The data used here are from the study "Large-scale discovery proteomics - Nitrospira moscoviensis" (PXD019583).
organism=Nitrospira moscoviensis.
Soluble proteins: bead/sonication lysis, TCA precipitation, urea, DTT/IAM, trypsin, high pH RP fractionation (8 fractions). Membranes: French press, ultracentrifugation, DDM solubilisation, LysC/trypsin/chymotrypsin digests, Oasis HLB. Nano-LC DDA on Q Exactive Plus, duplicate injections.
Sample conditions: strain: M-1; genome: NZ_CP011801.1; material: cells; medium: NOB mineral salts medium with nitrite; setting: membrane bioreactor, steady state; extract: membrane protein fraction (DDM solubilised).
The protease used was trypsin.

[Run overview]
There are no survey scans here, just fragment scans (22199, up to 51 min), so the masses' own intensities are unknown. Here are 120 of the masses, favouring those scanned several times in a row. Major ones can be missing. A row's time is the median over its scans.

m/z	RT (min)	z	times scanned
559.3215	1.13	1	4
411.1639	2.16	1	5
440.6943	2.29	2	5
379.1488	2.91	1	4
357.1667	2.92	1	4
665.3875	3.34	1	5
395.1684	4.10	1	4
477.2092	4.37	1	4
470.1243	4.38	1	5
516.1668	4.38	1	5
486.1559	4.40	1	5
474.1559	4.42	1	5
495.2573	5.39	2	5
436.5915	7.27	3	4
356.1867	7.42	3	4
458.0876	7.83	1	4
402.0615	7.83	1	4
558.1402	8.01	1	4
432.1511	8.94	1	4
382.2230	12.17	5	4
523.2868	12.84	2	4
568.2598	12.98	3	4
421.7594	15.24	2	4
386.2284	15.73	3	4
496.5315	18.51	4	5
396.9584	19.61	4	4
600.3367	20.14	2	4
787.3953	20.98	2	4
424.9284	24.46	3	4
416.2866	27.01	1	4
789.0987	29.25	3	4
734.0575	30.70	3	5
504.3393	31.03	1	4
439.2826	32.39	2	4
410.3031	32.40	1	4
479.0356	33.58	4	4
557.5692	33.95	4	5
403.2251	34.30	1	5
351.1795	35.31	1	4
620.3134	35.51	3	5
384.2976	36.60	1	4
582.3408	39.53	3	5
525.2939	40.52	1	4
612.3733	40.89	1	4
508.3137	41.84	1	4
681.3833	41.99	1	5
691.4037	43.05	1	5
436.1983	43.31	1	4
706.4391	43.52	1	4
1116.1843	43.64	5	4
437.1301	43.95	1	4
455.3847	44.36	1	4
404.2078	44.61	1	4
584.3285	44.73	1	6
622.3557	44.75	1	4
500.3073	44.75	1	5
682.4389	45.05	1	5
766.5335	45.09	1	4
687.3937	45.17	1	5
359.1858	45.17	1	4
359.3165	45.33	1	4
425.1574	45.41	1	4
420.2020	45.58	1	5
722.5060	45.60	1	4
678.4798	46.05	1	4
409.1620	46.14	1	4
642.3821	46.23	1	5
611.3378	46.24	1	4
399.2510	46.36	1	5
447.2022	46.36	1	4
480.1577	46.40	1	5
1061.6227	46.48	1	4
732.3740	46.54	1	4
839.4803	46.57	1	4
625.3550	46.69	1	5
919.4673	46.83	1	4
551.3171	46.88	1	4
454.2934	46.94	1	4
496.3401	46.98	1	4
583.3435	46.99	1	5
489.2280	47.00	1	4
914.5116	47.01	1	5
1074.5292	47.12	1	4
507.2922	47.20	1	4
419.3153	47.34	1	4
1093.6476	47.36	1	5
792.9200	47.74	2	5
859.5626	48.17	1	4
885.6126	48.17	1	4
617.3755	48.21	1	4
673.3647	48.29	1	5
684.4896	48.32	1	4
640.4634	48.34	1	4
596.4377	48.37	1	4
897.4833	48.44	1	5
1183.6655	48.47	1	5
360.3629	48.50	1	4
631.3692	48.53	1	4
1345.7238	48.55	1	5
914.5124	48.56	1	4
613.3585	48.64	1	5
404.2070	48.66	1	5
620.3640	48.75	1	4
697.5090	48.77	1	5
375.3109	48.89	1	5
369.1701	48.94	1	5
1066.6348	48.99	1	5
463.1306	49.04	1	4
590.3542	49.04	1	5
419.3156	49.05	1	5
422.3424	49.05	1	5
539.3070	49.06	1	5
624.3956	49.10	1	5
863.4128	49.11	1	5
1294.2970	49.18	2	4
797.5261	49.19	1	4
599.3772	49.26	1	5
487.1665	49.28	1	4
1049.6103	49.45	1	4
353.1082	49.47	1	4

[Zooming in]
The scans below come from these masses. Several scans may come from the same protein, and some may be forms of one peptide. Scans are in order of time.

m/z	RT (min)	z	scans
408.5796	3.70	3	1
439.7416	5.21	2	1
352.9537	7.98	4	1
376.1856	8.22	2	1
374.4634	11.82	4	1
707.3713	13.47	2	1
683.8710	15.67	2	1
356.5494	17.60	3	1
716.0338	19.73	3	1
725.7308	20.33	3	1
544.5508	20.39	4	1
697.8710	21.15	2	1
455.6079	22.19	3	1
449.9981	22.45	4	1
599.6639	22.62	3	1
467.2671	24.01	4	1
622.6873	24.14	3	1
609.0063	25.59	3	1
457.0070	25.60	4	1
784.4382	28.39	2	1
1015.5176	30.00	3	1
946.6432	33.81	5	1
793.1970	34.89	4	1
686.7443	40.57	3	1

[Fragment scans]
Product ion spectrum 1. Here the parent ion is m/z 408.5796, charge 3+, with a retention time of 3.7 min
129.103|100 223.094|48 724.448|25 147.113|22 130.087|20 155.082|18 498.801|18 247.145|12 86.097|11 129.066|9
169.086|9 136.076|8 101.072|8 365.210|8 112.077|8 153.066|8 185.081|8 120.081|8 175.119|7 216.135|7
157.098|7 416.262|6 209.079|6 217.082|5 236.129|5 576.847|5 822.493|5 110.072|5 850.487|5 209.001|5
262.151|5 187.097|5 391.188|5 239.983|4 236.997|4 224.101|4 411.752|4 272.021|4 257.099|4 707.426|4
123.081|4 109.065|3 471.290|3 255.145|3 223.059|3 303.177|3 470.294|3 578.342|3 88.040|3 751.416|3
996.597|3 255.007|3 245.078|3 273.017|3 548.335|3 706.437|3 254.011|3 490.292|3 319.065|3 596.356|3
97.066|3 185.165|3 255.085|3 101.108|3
Peak labels: y1 (147.11) | y5 (471.29) | y7 (724.45) | y9++ (470.29) | y10 (996.60) | y10++ (498.80) | y11++ (548.34) | y12++ (576.85) | b2 (129.07) | b9 (850.49) | y1-H2O (129.10) | y1-NH3 (130.09) | y7-NH3 (707.43) | y10-NH3++ (490.29) | a2 (101.07) | a9 (822.49) | internal-PRPAGV (578.34) | immonium K (101.11)
First choice: AGVGSKPRPAGVK
Certainty: near certain
From: Small ribosomal subunit protein uS13 (rpsM, A0A0K2G9N0)

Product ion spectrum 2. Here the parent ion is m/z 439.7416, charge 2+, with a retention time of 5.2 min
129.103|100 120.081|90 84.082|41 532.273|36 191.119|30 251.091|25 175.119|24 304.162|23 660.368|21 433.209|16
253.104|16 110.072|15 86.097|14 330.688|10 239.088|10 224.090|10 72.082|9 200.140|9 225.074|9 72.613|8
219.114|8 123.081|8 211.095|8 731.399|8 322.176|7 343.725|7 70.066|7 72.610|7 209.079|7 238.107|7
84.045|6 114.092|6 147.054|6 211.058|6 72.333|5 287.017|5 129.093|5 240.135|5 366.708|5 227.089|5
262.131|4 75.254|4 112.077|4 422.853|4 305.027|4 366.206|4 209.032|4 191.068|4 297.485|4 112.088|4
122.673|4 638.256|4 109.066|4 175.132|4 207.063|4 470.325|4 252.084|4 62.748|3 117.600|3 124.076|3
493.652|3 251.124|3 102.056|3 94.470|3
Peak labels: y1 (175.12) | y2 (304.16) | y3 (433.21) | y4 (532.27) | y5 (660.37) | y5++ (330.69) | y6 (731.40) | y6++ (366.21) | b2 (219.11) | y5-NH3++ (322.18) | a2 (191.12) | immonium V (72.08) | immonium E-H2O (84.05) | immonium K-NH3 (84.08) | immonium E (102.06) | immonium R-NH3 (112.09) | immonium F (120.08)
First choice: FAKVEER
Certainty: near certain
From: Large ribosomal subunit protein bL19 (rplS, A0A0K2GG95)

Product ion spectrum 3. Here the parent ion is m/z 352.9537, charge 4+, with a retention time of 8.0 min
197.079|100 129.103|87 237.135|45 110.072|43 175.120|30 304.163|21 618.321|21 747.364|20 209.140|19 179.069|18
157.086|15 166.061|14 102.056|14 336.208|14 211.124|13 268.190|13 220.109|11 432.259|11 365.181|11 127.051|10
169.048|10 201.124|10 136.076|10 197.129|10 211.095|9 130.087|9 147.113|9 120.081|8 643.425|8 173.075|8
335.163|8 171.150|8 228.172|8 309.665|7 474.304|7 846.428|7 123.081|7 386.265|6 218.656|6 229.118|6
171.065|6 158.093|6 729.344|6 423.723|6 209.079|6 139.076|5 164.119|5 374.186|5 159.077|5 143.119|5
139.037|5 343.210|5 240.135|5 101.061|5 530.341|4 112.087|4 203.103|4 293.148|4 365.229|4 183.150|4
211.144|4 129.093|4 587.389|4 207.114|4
Peak labels: y1 (175.12) | y2 (304.16) | y3 (432.26) | y5 (618.32) | y5++ (309.67) | y6 (747.36) | y6++ (374.19) | y7 (846.43) | y7++ (423.72) | b2 (237.14) | b3 (336.21) | y1-NH3 (158.09) | y6-H2O (729.34) | y6-H2O++ (365.18) | a2 (209.14) | internal-HVK (365.23) | immonium E (102.06) | immonium H (110.07) | immonium R-NH3 (112.09)
First choice: VHVKVVEGEKER
Certainty: near certain
From: Large ribosomal subunit protein bL19 (rplS, A0A0K2GG95)

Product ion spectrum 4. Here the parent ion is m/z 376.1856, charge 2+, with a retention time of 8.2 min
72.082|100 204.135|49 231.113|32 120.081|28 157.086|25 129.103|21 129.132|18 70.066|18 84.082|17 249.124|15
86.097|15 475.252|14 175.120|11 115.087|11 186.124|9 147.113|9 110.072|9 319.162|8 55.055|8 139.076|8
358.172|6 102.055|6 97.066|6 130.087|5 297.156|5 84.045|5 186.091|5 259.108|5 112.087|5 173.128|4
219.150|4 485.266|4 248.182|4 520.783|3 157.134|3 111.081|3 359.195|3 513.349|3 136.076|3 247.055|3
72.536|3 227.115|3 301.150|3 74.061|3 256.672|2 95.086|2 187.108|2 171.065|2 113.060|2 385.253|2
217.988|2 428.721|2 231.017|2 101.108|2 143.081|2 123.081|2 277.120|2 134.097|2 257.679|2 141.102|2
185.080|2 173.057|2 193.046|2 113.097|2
Peak labels: y1 (147.11) | y2 (204.14) | y3 (319.16) | y5 (475.25) | b2 (277.12) | y1-H2O (129.10) | y1-NH3 (130.09) | y2-H2O (186.12) | y2-NH3 (187.11) | y3-H2O (301.15) | b2-H2O (259.11) | b3-H2O (358.17) | a1 (102.06) | a2 (249.12) | internal-GD (173.06) | immonium V (72.08) | immonium E-H2O (84.05) | immonium K-NH3 (84.08) | immonium K (101.11) | immonium F (120.08)
First choice: EFVGDGK
Certainty: toss-up
From: Large ribosomal subunit protein bL19 (rplS, A0A0K2GG95), if the peptide is right

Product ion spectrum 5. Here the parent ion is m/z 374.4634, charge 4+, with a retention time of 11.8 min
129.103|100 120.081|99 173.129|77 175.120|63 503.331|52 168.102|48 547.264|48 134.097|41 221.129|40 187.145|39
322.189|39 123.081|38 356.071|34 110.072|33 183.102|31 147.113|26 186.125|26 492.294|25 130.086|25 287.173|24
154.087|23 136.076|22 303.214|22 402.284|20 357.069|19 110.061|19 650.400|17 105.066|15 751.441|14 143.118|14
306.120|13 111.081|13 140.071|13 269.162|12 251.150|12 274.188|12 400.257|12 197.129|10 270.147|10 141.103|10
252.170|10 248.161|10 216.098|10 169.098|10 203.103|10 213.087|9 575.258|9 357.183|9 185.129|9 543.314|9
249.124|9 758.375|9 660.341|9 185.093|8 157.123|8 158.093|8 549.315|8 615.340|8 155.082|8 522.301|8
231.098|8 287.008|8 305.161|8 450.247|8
Peak labels: y1 (147.11) | y2 (303.21) | y3 (402.28) | y4 (503.33) | y4++ (252.17) | y5 (650.40) | y6 (751.44) | y6+++ (251.15) | b2 (186.13) | b3 (287.17) | b4 (400.26) | b6 (615.34) | b12+++ (450.25) | y1-H2O (129.10) | y1-NH3 (130.09) | b2-NH3 (169.10) | b3-H2O (269.16) | b3-NH3 (270.15) | immonium F (120.08)
First choice: KGTLNTETFTVRK
Certainty: near certain
From: Large ribosomal subunit protein bL19 (rplS, A0A0K2GG95)

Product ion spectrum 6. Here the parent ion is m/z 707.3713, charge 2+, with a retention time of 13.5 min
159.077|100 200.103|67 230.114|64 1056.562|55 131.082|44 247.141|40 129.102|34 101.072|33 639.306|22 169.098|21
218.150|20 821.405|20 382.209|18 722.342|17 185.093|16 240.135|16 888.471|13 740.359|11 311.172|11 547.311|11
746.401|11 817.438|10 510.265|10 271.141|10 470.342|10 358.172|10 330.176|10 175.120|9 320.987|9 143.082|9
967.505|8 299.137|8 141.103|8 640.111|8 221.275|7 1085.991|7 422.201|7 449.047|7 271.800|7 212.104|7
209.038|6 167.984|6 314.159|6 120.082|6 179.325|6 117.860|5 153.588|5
Peak labels: y2 (218.15) | y5 (547.31) | y7 (746.40) | y8 (817.44) | y9 (888.47) | y11 (1056.56) | b2 (159.08) | b3 (230.11) | b4 (358.17) | b3-H2O (212.10) | b9-NH3 (722.34) | a2 (131.08) | a4 (330.18) | internal-PA-CO (141.10) | internal-AA (143.08) | internal-PA (169.10) | internal-AQ (200.10) | internal-PAA (240.14) | internal-AAQ (271.14) | internal-PAAA (311.17) | internal-PAAAA (382.21) | internal-PAAAAQ (510.27) | immonium Q (101.07)
First choice: SAAQPAAAAQETVKA
Certainty: near certain
From: Large ribosomal subunit protein bL19 (rplS, A0A0K2GG95)

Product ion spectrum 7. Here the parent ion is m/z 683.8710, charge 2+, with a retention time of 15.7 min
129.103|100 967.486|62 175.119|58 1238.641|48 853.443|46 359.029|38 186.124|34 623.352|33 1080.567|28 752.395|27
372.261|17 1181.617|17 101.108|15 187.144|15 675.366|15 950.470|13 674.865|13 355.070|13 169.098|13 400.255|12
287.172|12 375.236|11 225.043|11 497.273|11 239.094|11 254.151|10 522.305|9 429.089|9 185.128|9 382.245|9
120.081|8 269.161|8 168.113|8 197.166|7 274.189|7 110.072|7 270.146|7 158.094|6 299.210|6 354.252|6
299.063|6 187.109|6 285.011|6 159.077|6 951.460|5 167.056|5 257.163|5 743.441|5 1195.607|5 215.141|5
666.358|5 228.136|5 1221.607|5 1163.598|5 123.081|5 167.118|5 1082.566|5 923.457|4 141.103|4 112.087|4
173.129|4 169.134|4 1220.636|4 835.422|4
Relative to scan 5, the neutral mass is about 128.10 Da lighter. The peaks in common include scan 5's b2, b3 and b4. Moved by the same mass: scan 5's y2 to 175.12 (y1 here), y3 to 274.19 (y2 here), y4 to 375.24 (y3 here), y5 to 522.31 (y4 here), y6 to 623.35 (y5 here).
Peak labels: y1 (175.12) | y2 (274.19) | y3 (375.24) | y4 (522.31) | y5 (623.35) | y6 (752.40) | y7 (853.44) | y8 (967.49) | y9 (1080.57) | y10 (1181.62) | y11 (1238.64) | b2 (186.12) | b3 (287.17) | b4 (400.26) | y1-NH3 (158.09) | y2-NH3 (257.16) | y10-H2O (1163.60) | y11-H2O (1220.64) | y11-NH3 (1221.61) | b2-H2O (168.11) | b2-NH3 (169.10) | b3-H2O (269.16) | b3-NH3 (270.15) | b4-H2O (382.25) | b5-NH3 (497.27) | a1 (101.11) | a4 (372.26) | parent-H2O++ (674.87) | internal-GT (159.08) | internal-TL-CO (187.14) | internal-TL (215.14) | internal-LN (228.14) | immonium R-NH3 (112.09) | immonium F (120.08) | parent-H2O++ isotope (675.37)
First choice: KGTLNTETFTVR
Certainty: near certain
From: Large ribosomal subunit protein bL19 (rplS, A0A0K2GG95)

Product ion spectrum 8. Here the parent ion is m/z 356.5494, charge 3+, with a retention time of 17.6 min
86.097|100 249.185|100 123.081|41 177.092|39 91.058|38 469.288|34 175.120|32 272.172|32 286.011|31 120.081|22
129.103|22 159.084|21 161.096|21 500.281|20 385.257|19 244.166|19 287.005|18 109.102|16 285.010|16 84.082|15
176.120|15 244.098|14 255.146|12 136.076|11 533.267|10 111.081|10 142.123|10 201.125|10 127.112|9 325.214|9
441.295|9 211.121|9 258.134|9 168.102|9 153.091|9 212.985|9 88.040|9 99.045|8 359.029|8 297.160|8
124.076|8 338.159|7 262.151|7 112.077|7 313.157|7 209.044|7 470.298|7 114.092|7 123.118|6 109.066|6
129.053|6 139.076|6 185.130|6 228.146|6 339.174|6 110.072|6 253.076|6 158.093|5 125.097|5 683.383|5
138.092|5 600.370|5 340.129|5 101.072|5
Peak labels: y1 (175.12) | y2 (272.17) | y3 (385.26) | y4 (500.28) | b2 (228.15) | b5 (469.29) | b7 (683.38) | y1-NH3 (158.09) | y2-NH3 (255.15) | b2-NH3 (211.12) | a5 (441.30) | immonium L/I (86.10) | immonium D (88.04)
First choice: ARIAGVDLPR
Certainty: near certain
From: Small ribosomal subunit protein uS13 (rpsM, A0A0K2G9N0)

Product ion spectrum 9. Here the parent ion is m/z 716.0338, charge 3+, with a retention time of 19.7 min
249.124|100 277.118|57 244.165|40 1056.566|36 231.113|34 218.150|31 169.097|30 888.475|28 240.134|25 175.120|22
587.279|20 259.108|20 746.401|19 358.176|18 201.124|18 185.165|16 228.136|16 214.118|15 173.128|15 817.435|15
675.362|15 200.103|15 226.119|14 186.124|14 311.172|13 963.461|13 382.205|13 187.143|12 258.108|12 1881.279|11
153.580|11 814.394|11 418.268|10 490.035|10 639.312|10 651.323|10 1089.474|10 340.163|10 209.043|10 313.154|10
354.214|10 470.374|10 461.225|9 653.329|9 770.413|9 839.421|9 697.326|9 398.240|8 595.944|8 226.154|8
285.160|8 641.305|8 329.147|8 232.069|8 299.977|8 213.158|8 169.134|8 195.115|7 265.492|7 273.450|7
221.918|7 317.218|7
Compared with scan 6, this peptide measures about 732.35 Da heavier. Recurring here: that scan's y2, y7, y8, y9 and y11.
Peak labels: y2 (218.15) | y3 (317.22) | y4 (418.27) | y6 (675.36) | y7 (746.40) | y8 (817.44) | y9 (888.48) | y11 (1056.57) | b2 (277.12) | y2-NH3 (201.12) | b2-H2O (259.11) | b3-H2O (358.18) | a2 (249.12) | internal-AAA (214.12) | internal-PAA (240.13) | internal-PAAA (311.17) | internal-AQE (329.15) | internal-PAAAA (382.21)
First choice: EFVGDGKSAAQPAAAAQETVKA
Certainty: very likely
From: Large ribosomal subunit protein bL19 (rplS, A0A0K2GG95)

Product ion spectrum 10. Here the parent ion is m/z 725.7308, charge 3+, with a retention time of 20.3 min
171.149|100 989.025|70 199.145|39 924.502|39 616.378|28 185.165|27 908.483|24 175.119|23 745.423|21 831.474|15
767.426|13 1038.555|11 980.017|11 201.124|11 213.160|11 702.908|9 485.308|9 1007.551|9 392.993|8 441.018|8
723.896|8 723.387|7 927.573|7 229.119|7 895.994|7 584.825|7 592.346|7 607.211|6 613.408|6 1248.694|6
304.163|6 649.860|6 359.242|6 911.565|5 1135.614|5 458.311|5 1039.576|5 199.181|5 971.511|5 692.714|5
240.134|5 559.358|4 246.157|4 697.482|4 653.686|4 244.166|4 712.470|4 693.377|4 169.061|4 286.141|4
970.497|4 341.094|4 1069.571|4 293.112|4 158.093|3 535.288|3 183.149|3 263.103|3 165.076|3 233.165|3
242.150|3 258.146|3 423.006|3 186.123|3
Peak labels: y1 (175.12) | y2 (246.16) | y3 (359.24) | y4 (458.31) | y5 (559.36) | y6 (616.38) | y7 (745.42) | y8 (908.48) | y9 (1007.55) | y10 (1135.61) | y11 (1248.69) | y12++ (702.91) | y13++ (767.43) | y14++ (831.47) | y15++ (895.99) | y16++ (924.50) | y17++ (989.03) | y18++ (1038.56) | y18+++ (692.71) | b2 (199.15) | b10++ (584.83) | y1-NH3 (158.09) | y17-H2O++ (980.02) | a2 (171.15) | internal-VI-CO (185.17) | internal-TV (201.12) | internal-VI (213.16) | internal-VE (229.12) | internal-EK-H2O (240.13) | internal-IQ (242.15) | internal-EK (258.15) | internal-VEG (286.14) | internal-YE (293.11)
First choice: VVEGEKERIQVYEGTVIAR
Certainty: near certain
From: Large ribosomal subunit protein bL19 (rplS, A0A0K2GG95)

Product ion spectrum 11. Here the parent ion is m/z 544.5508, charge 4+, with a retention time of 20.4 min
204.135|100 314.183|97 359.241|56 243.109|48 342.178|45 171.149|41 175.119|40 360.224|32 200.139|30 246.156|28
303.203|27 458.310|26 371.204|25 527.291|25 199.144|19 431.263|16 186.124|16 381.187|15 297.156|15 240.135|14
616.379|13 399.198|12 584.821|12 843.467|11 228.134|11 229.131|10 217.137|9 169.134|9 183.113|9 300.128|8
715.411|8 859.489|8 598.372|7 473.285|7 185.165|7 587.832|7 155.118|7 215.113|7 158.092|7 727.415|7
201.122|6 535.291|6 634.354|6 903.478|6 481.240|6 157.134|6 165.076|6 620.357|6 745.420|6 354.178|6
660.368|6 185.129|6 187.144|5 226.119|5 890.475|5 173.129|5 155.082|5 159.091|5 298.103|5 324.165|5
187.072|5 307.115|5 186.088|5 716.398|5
Same neutral mass as scan 10, at another charge and at about the same time. Recurring here: scan 10's b2, b10++, y1, y2, y3, y4, y6 and y7.
Peak labels: y1 (175.12) | y2 (246.16) | y3 (359.24) | y4 (458.31) | y6 (616.38) | y7 (745.42) | b2 (199.14) | b10++ (584.82) | b11++ (634.35) | y1-NH3 (158.09) | y2-NH3 (229.13) | y6-H2O (598.37) | y7-H2O (727.42) | y8-H2O (890.48) | a2 (171.15) | internal-ERIQ (527.29)
First choice: VVEGEKERIQVYEGTVIAR
Certainty: near certain
From: Large ribosomal subunit protein bL19 (rplS, A0A0K2GG95)

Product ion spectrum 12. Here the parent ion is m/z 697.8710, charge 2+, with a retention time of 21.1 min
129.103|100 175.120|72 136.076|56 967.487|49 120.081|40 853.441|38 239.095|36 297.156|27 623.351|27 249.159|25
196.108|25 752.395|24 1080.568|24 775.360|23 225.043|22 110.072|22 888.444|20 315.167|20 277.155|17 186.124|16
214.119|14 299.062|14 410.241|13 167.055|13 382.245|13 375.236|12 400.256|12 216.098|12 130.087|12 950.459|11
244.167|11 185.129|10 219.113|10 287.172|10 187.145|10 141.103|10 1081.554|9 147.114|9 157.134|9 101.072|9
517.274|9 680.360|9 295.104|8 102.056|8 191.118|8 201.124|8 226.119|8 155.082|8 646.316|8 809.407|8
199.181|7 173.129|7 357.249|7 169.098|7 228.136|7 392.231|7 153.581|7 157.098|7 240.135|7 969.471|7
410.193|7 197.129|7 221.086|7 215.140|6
Relative to scan 7, this peptide measures about 28.00 Da heavier. Recurring here: that scan's y1, y3, y5, y6, y7, y8 and y9. Moved by the same mass: scan 7's b2 to 214.12, b3 to 315.17.
Peak labels: y1 (175.12) | y3 (375.24) | y5 (623.35) | y6 (752.40) | y7 (853.44) | y8 (967.49) | y9 (1080.57) | b1 (157.10) | b2 (214.12) | b3 (315.17) | y8-NH3 (950.46) | b2-H2O (196.11) | b3-H2O (297.16) | b4-H2O (410.24) | a1 (129.10) | a2 (186.12) | a3 (287.17) | internal-TV-CO (173.13) | internal-TL-CO (187.15) | internal-TL-H2O (197.13) | internal-TV (201.12) | internal-TL (215.14) | internal-NT (216.10) | internal-LN (228.14) | immonium E (102.06) | immonium F (120.08)
First choice: [+27.9949]-KGTLNTETFTVR
Certainty: toss-up
Next best: K[+27.9949]GTLNTETFTVR (long shot)
From: Large ribosomal subunit protein bL19 (rplS, A0A0K2GG95), if the peptide is right

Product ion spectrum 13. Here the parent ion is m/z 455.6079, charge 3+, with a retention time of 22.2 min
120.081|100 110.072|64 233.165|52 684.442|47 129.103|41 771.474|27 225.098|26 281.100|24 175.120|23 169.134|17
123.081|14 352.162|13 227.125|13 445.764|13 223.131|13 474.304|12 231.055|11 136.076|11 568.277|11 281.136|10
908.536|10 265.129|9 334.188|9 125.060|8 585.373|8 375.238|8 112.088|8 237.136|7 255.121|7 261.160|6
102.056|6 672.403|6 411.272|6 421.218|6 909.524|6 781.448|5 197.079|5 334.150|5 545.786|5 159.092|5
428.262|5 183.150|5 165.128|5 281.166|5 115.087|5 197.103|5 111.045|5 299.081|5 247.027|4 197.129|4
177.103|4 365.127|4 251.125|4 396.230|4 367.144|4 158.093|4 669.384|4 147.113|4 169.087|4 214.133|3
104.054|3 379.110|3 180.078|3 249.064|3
Peak labels: y3 (375.24) | y4 (474.30) | y6 (684.44) | y7 (771.47) | y8 (908.54) | b2 (261.16) | y8-H2O++ (445.76) | a2 (233.17) | internal-PV-CO (169.13) | internal-HS-CO (197.10) | internal-PV (197.13) | internal-HS (225.10) | internal-VH (237.14) | internal-PVH (334.19) | internal-PVHS (421.22) | immonium H (110.07) | immonium R-NH3 (112.09) | immonium F (120.08)
First choice: IFPVHSPIVTRV
Certainty: near certain
From: Large ribosomal subunit protein bL19 (rplS, A0A0K2GG95)

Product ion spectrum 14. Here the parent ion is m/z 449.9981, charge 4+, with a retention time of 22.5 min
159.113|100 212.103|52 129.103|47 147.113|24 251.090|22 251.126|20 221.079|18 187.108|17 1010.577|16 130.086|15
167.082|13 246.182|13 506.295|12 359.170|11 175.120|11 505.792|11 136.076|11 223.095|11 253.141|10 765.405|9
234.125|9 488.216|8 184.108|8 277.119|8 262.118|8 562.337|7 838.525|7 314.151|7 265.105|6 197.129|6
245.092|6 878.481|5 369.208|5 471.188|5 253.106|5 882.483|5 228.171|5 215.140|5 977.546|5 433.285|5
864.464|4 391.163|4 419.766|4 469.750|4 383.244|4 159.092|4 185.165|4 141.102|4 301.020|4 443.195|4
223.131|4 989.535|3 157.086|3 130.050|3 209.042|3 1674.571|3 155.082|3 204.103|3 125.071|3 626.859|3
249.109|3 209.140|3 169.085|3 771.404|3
Peak labels: y1 (147.11) | y2 (246.18) | y3 (383.24) | y7 (838.53) | y7++ (419.77) | y9 (1010.58) | y9++ (505.79) | y10++ (562.34) | y11++ (626.86) | b2 (187.11) | y1-H2O (129.10) | y1-NH3 (130.09) | y2-H2O (228.17) | a2 (159.11) | internal-PNF (359.17) | internal-NFE (391.16) | internal-PNFE (488.22) | y9++ isotope (506.30)
First choice: SVPNFEIGDTVRVHVK
Certainty: near certain
From: Large ribosomal subunit protein bL19 (rplS, A0A0K2GG95)

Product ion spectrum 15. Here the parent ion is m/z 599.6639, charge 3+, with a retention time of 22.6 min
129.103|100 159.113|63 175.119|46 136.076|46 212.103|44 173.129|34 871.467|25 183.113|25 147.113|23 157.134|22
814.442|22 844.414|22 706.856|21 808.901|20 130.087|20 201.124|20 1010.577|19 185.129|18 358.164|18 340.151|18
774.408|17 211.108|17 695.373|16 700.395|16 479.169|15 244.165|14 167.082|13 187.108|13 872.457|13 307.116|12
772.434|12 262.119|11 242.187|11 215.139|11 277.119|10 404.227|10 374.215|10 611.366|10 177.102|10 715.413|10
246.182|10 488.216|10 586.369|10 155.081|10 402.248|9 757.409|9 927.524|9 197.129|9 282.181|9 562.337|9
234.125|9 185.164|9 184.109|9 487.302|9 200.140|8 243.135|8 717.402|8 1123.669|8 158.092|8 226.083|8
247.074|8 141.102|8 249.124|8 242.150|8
The same neutral mass as scan 14, in a different charge state and at about the same time. Recurring here: that scan's b2, y1, y2, y9 and y10++.
Peak labels: y1 (147.11) | y2 (246.18) | y9 (1010.58) | y10 (1123.67) | y10++ (562.34) | y12++ (700.40) | y13++ (757.41) | b2 (187.11) | b8 (844.41) | y1-H2O (129.10) | y1-NH3 (130.09) | a2 (159.11)
First choice: SVPNFEIGDTVRVHVK
Certainty: near certain
From: Large ribosomal subunit protein bL19 (rplS, A0A0K2GG95)

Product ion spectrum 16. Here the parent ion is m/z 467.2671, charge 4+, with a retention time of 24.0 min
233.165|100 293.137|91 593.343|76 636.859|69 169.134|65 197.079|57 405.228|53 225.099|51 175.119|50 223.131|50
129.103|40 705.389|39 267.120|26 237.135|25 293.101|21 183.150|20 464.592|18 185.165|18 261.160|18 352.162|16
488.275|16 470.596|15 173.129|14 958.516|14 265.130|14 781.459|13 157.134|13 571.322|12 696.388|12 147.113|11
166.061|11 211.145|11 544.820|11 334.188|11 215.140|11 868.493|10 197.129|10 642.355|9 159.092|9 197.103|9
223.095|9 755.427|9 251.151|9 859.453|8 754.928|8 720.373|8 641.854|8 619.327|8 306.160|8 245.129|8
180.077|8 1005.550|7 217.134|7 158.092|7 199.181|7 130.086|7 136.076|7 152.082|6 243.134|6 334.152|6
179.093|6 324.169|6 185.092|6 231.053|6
Peak labels: y1 (175.12) | y2 (306.16) | y3 (405.23) | y5 (619.33) | y8++ (488.28) | y9++ (544.82) | y10++ (593.34) | y11++ (636.86) | y12++ (705.39) | y12+++ (470.60) | y13++ (754.93) | b2 (261.16) | y1-NH3 (158.09) | y7-NH3 (859.45) | y8-NH3 (958.52) | y12-H2O++ (696.39) | a2 (233.17) | internal-VHS (324.17) | internal-PVH (334.19) | y13++ isotope (755.43)
First choice: IFPVHSPIVTRVDVMR
Certainty: near certain
From: Large ribosomal subunit protein bL19 (rplS, A0A0K2GG95)

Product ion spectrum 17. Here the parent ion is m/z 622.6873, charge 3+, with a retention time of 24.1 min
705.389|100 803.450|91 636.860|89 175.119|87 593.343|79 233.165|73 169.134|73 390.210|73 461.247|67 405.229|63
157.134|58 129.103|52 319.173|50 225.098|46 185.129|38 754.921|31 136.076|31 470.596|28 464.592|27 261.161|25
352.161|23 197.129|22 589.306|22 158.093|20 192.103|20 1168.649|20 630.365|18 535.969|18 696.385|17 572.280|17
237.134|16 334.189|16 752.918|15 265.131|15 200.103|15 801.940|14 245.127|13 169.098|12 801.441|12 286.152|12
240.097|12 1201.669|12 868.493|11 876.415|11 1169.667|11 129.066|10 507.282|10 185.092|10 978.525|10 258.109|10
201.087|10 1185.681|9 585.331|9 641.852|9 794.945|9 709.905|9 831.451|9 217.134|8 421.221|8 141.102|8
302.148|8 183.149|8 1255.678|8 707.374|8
The same neutral mass as scan 16, in a different charge state and at about the same time. The peaks in common include scan 16's b2, y1, y3, y10++, y11++, y12++ and y13++.
Peak labels: y1 (175.12) | y3 (405.23) | y10 (1185.68) | y10++ (593.34) | y11++ (636.86) | y12++ (705.39) | y13++ (754.92) | y14++ (803.45) | y14+++ (535.97) | b2 (261.16) | y1-NH3 (158.09) | y10-NH3 (1168.65) | y11-NH3 (1255.68) | y12-H2O++ (696.39) | a2 (233.17) | internal-PV-CO (169.13) | internal-SP (185.09) | internal-PV (197.13) | internal-FP-CO (217.13) | internal-HS (225.10) | internal-VH (237.13) | internal-FP (245.13) | internal-PVH (334.19) | internal-PVHS (421.22)
First choice: IFPVHSPIVTRVDVMR
Certainty: very likely
From: Large ribosomal subunit protein bL19 (rplS, A0A0K2GG95)

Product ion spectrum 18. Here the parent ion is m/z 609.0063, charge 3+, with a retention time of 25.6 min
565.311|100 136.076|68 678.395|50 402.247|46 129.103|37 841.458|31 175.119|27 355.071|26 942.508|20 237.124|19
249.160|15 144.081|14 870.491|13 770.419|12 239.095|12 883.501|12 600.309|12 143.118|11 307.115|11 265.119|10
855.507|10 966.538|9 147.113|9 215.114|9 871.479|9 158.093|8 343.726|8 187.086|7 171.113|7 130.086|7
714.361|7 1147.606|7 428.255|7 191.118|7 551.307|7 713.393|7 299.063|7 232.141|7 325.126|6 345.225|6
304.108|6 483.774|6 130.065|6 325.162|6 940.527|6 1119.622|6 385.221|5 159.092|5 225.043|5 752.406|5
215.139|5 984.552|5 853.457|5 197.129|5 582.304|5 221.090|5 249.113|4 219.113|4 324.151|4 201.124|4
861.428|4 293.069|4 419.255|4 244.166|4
Peak labels: y1 (175.12) | y2 (232.14) | y3 (345.23) | y4 (402.25) | y5 (565.31) | y6 (678.40) | y7 (841.46) | y8 (942.51) | b5 (600.31) | b6 (713.39) | b7 (770.42) | b8 (883.50) | b9 (984.55) | b10 (1147.61) | y1-NH3 (158.09) | y2-NH3 (215.11) | y4-NH3 (385.22) | b5-H2O (582.30) | b7-H2O (752.41) | b9-H2O (966.54) | b9-H2O++ (483.77) | a8 (855.51) | a10 (1119.62) | internal-IG-CO (143.12) | internal-IG (171.11) | internal-LT-H2O (197.13) | internal-LT (215.14) | internal-YG (221.09) | internal-TY-CO (237.12) | internal-TY (265.12) | immonium Y (136.08)
First choice: EKRADIGLTYIYGIGR
Certainty: near certain
From: Small ribosomal subunit protein uS13 (rpsM, A0A0K2G9N0)

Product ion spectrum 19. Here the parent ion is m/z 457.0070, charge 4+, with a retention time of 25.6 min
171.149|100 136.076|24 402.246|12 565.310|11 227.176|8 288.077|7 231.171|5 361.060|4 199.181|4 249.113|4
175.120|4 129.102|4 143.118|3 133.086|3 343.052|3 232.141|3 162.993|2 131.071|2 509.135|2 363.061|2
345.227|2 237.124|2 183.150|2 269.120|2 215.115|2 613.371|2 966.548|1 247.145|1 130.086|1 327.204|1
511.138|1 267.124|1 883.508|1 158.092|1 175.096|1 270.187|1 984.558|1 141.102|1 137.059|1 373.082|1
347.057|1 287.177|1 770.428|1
The same neutral mass as scan 18, at another charge and at about the same time. Recurring here: that scan's b7, b8, b9, y1, y2, y3, y4 and y5.
Peak labels: y1 (175.12) | y2 (232.14) | y3 (345.23) | y4 (402.25) | y5 (565.31) | b7 (770.43) | b8 (883.51) | b9 (984.56) | y1-NH3 (158.09) | y2-NH3 (215.12) | b9-H2O (966.55) | immonium Y (136.08)
First choice: EKRADIGLTYIYGIGR
Certainty: near certain
From: Small ribosomal subunit protein uS13 (rpsM, A0A0K2G9N0)

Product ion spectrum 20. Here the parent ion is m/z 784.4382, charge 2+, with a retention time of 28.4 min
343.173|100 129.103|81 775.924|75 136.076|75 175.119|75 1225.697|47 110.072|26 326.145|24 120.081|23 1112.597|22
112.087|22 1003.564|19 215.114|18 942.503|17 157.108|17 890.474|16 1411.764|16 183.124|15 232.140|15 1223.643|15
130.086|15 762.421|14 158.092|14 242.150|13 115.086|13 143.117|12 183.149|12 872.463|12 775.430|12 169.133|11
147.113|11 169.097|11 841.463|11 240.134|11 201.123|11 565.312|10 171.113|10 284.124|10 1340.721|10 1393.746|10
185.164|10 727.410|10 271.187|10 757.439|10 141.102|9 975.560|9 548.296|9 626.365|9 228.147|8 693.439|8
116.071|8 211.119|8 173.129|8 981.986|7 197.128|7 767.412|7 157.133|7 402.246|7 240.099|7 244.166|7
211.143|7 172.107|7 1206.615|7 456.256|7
Relative to scan 18, this peptide measures about 257.14 Da lighter. The peaks in common include that scan's y1, y2, y4, y5, y7 and y8. Shifted by that mass: scan 18's b5 to 343.17 (b3 here), b6 to 456.26 (b4 here), b8 to 626.37 (b6 here), b9 to 727.41 (b7 here), b10 to 890.47 (b8 here).
Peak labels: y1 (175.12) | y2 (232.14) | y4 (402.25) | y5 (565.31) | y7 (841.46) | y8 (942.50) | y10 (1112.60) | y11 (1225.70) | y12 (1340.72) | y13 (1411.76) | b2 (228.15) | b3 (343.17) | b4 (456.26) | b6 (626.37) | b7 (727.41) | b8 (890.47) | b9 (1003.56) | b11 (1223.64) | b13 (1393.75) | y1-H2O (157.11) | y1-NH3 (158.09) | y2-NH3 (215.11) | y10-NH3++ (548.30) | b2-NH3 (211.12) | b3-NH3 (326.15) | b8-H2O (872.46) | b11-NH3 (1206.62) | a9 (975.56) | parent-H2O++ (775.43) | parent-NH3++ (775.92) | internal-IG-CO (143.12) | internal-IG (171.11) | immonium R-NH3 (112.09) | immonium Y (136.08)
First choice: RADIGLTYIYGIGR
Certainty: near certain
From: Small ribosomal subunit protein uS13 (rpsM, A0A0K2G9N0)

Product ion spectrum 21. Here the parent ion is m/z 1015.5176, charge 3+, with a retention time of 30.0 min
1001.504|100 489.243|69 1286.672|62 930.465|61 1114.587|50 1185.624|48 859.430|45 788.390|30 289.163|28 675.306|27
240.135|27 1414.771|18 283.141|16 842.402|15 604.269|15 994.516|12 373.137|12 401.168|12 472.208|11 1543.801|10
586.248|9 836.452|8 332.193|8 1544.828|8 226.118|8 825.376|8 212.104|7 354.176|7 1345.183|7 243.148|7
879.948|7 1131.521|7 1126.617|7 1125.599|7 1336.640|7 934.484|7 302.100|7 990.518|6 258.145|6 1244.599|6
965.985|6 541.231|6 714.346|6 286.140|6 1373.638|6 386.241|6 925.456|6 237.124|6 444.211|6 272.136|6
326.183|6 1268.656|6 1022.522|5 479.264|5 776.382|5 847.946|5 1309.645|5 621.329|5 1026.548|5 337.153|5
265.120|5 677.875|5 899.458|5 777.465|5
Peak labels: -
First choice: no reliable match

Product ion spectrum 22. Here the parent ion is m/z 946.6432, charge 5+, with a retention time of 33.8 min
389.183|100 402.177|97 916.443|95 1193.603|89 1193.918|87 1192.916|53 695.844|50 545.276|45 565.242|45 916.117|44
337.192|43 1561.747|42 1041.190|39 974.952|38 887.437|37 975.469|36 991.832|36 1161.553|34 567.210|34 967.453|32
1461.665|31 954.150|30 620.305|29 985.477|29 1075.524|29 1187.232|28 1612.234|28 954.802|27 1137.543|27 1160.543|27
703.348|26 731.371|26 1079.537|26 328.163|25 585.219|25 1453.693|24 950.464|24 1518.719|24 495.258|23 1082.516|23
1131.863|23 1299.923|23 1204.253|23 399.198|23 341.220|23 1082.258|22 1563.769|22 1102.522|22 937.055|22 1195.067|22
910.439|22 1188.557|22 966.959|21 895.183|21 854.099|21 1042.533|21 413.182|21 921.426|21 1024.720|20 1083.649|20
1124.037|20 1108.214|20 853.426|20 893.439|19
Peak labels: -
First choice: no reliable match

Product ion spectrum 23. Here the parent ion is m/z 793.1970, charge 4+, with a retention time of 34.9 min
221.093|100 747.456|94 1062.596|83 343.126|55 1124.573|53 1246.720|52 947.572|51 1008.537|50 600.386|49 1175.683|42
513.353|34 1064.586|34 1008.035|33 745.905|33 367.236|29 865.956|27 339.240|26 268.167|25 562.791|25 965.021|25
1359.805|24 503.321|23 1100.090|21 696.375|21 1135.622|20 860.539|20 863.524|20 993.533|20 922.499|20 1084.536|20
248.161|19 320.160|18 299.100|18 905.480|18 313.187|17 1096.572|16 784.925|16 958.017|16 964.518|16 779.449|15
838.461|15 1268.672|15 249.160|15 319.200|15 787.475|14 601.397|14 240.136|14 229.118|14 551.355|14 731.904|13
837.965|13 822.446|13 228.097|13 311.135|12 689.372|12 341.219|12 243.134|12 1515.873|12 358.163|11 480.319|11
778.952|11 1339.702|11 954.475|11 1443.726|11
Peak labels: -
First choice: no confident match

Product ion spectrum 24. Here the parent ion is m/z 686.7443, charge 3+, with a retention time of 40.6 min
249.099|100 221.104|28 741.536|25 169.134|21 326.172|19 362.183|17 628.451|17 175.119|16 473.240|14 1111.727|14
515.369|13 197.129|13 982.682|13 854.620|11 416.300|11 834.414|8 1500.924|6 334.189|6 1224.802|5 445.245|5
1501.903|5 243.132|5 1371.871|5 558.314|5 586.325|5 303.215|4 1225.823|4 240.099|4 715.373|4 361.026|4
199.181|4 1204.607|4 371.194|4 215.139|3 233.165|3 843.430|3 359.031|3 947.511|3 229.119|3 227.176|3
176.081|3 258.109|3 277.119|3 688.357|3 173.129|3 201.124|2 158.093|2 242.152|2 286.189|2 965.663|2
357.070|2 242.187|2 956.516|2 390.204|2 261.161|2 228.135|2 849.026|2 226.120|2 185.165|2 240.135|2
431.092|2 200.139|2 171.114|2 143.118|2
Peak labels: y1 (175.12) | y2 (303.22) | y3 (416.30) | y4 (515.37) | y5 (628.45) | y6 (741.54) | y7 (854.62) | y8 (982.68) | y9 (1111.73) | y10 (1224.80) | y11 (1371.87) | y12 (1500.92) | y14++ (849.03) | b2 (249.10) | b3 (362.18) | b7 (834.41) | b8 (947.51) | b10 (1204.61) | y1-NH3 (158.09) | y2-NH3 (286.19) | y3-NH3++ (200.14) | y8-NH3 (965.66) | a2 (221.10) | a3 (334.19) | internal-PV-CO (169.13) | internal-PV (197.13) | internal-IL-CO (199.18) | internal-VE-CO (201.12) | internal-LE-CO (215.14) | internal-IL (227.18) | internal-VE (229.12) | internal-FL-CO (233.17) | internal-EQ-H2O (240.10) | internal-QI (242.15) | internal-LK (242.19) | internal-LE (243.13) | internal-EQ (258.11) | internal-FL (261.16) | internal-EF (277.12) | internal-PVE (326.17) | internal-LEQ (371.19) | internal-EFL (390.20) | internal-PVEF (473.24) | internal-PVEFL (586.33) | internal-PVEFLE (715.37)
First choice: [-17.0265]-QHIPVEFLEQILLVLKR
Certainty: near certain
From: Putative HTH-type transcriptional regulator rrf2-like (NITMOv2_3195, A0A0K2GFG9)

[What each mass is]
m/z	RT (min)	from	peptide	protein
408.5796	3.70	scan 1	AGVGSKPRPAGVK	rpsM
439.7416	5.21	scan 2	FAKVEER	rplS
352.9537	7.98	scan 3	VHVKVVEGEKER	rplS
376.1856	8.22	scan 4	EFVGDGK (only a guess)	rplS, if the peptide is right
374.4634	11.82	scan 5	KGTLNTETFTVRK	rplS
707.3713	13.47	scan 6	SAAQPAAAAQETVKA	rplS
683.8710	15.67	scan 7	KGTLNTETFTVR	rplS
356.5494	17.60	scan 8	ARIAGVDLPR	rpsM
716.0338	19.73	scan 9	EFVGDGKSAAQPAAAAQETVKA	rplS
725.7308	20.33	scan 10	VVEGEKERIQVYEGTVIAR	rplS
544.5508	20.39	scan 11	VVEGEKERIQVYEGTVIAR	rplS
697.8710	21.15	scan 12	[+27.9949]-KGTLNTETFTVR (uncertain)	rplS, if the peptide is right
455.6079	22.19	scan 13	IFPVHSPIVTRV	rplS
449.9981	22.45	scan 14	SVPNFEIGDTVRVHVK	rplS
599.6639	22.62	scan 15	SVPNFEIGDTVRVHVK	rplS
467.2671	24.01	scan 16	IFPVHSPIVTRVDVMR	rplS
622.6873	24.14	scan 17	IFPVHSPIVTRVDVMR	rplS
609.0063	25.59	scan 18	EKRADIGLTYIYGIGR	rpsM
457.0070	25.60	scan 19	EKRADIGLTYIYGIGR	rpsM
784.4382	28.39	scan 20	RADIGLTYIYGIGR	rpsM
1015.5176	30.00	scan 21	unlabelled	-
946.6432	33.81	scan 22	unlabelled	-
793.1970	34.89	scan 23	unlabelled	-
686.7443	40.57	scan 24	[-17.0265]-QHIPVEFLEQILLVLKR	Putative HTH-type transcriptional regulator rrf2-like (A0A0K2GFG9)

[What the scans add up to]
- Scans 1, 8, 18, 19 and 20: 4 peptides of Small ribosomal subunit protein uS13 (rpsM, A0A0K2G9N0). These scans cover residues 2-27 and 115-127 of its 130 residues.
- Scans 2, 3, 5, 6, 7, 9, 10, 11, 13, 14, 15, 16 and 17: 10 peptides of Large ribosomal subunit protein bL19 (rplS, A0A0K2GG95). These scans cover residues 15-62, 72-87 and 106-134 of its 134 residues. Scans 4 and 12 may belong here too.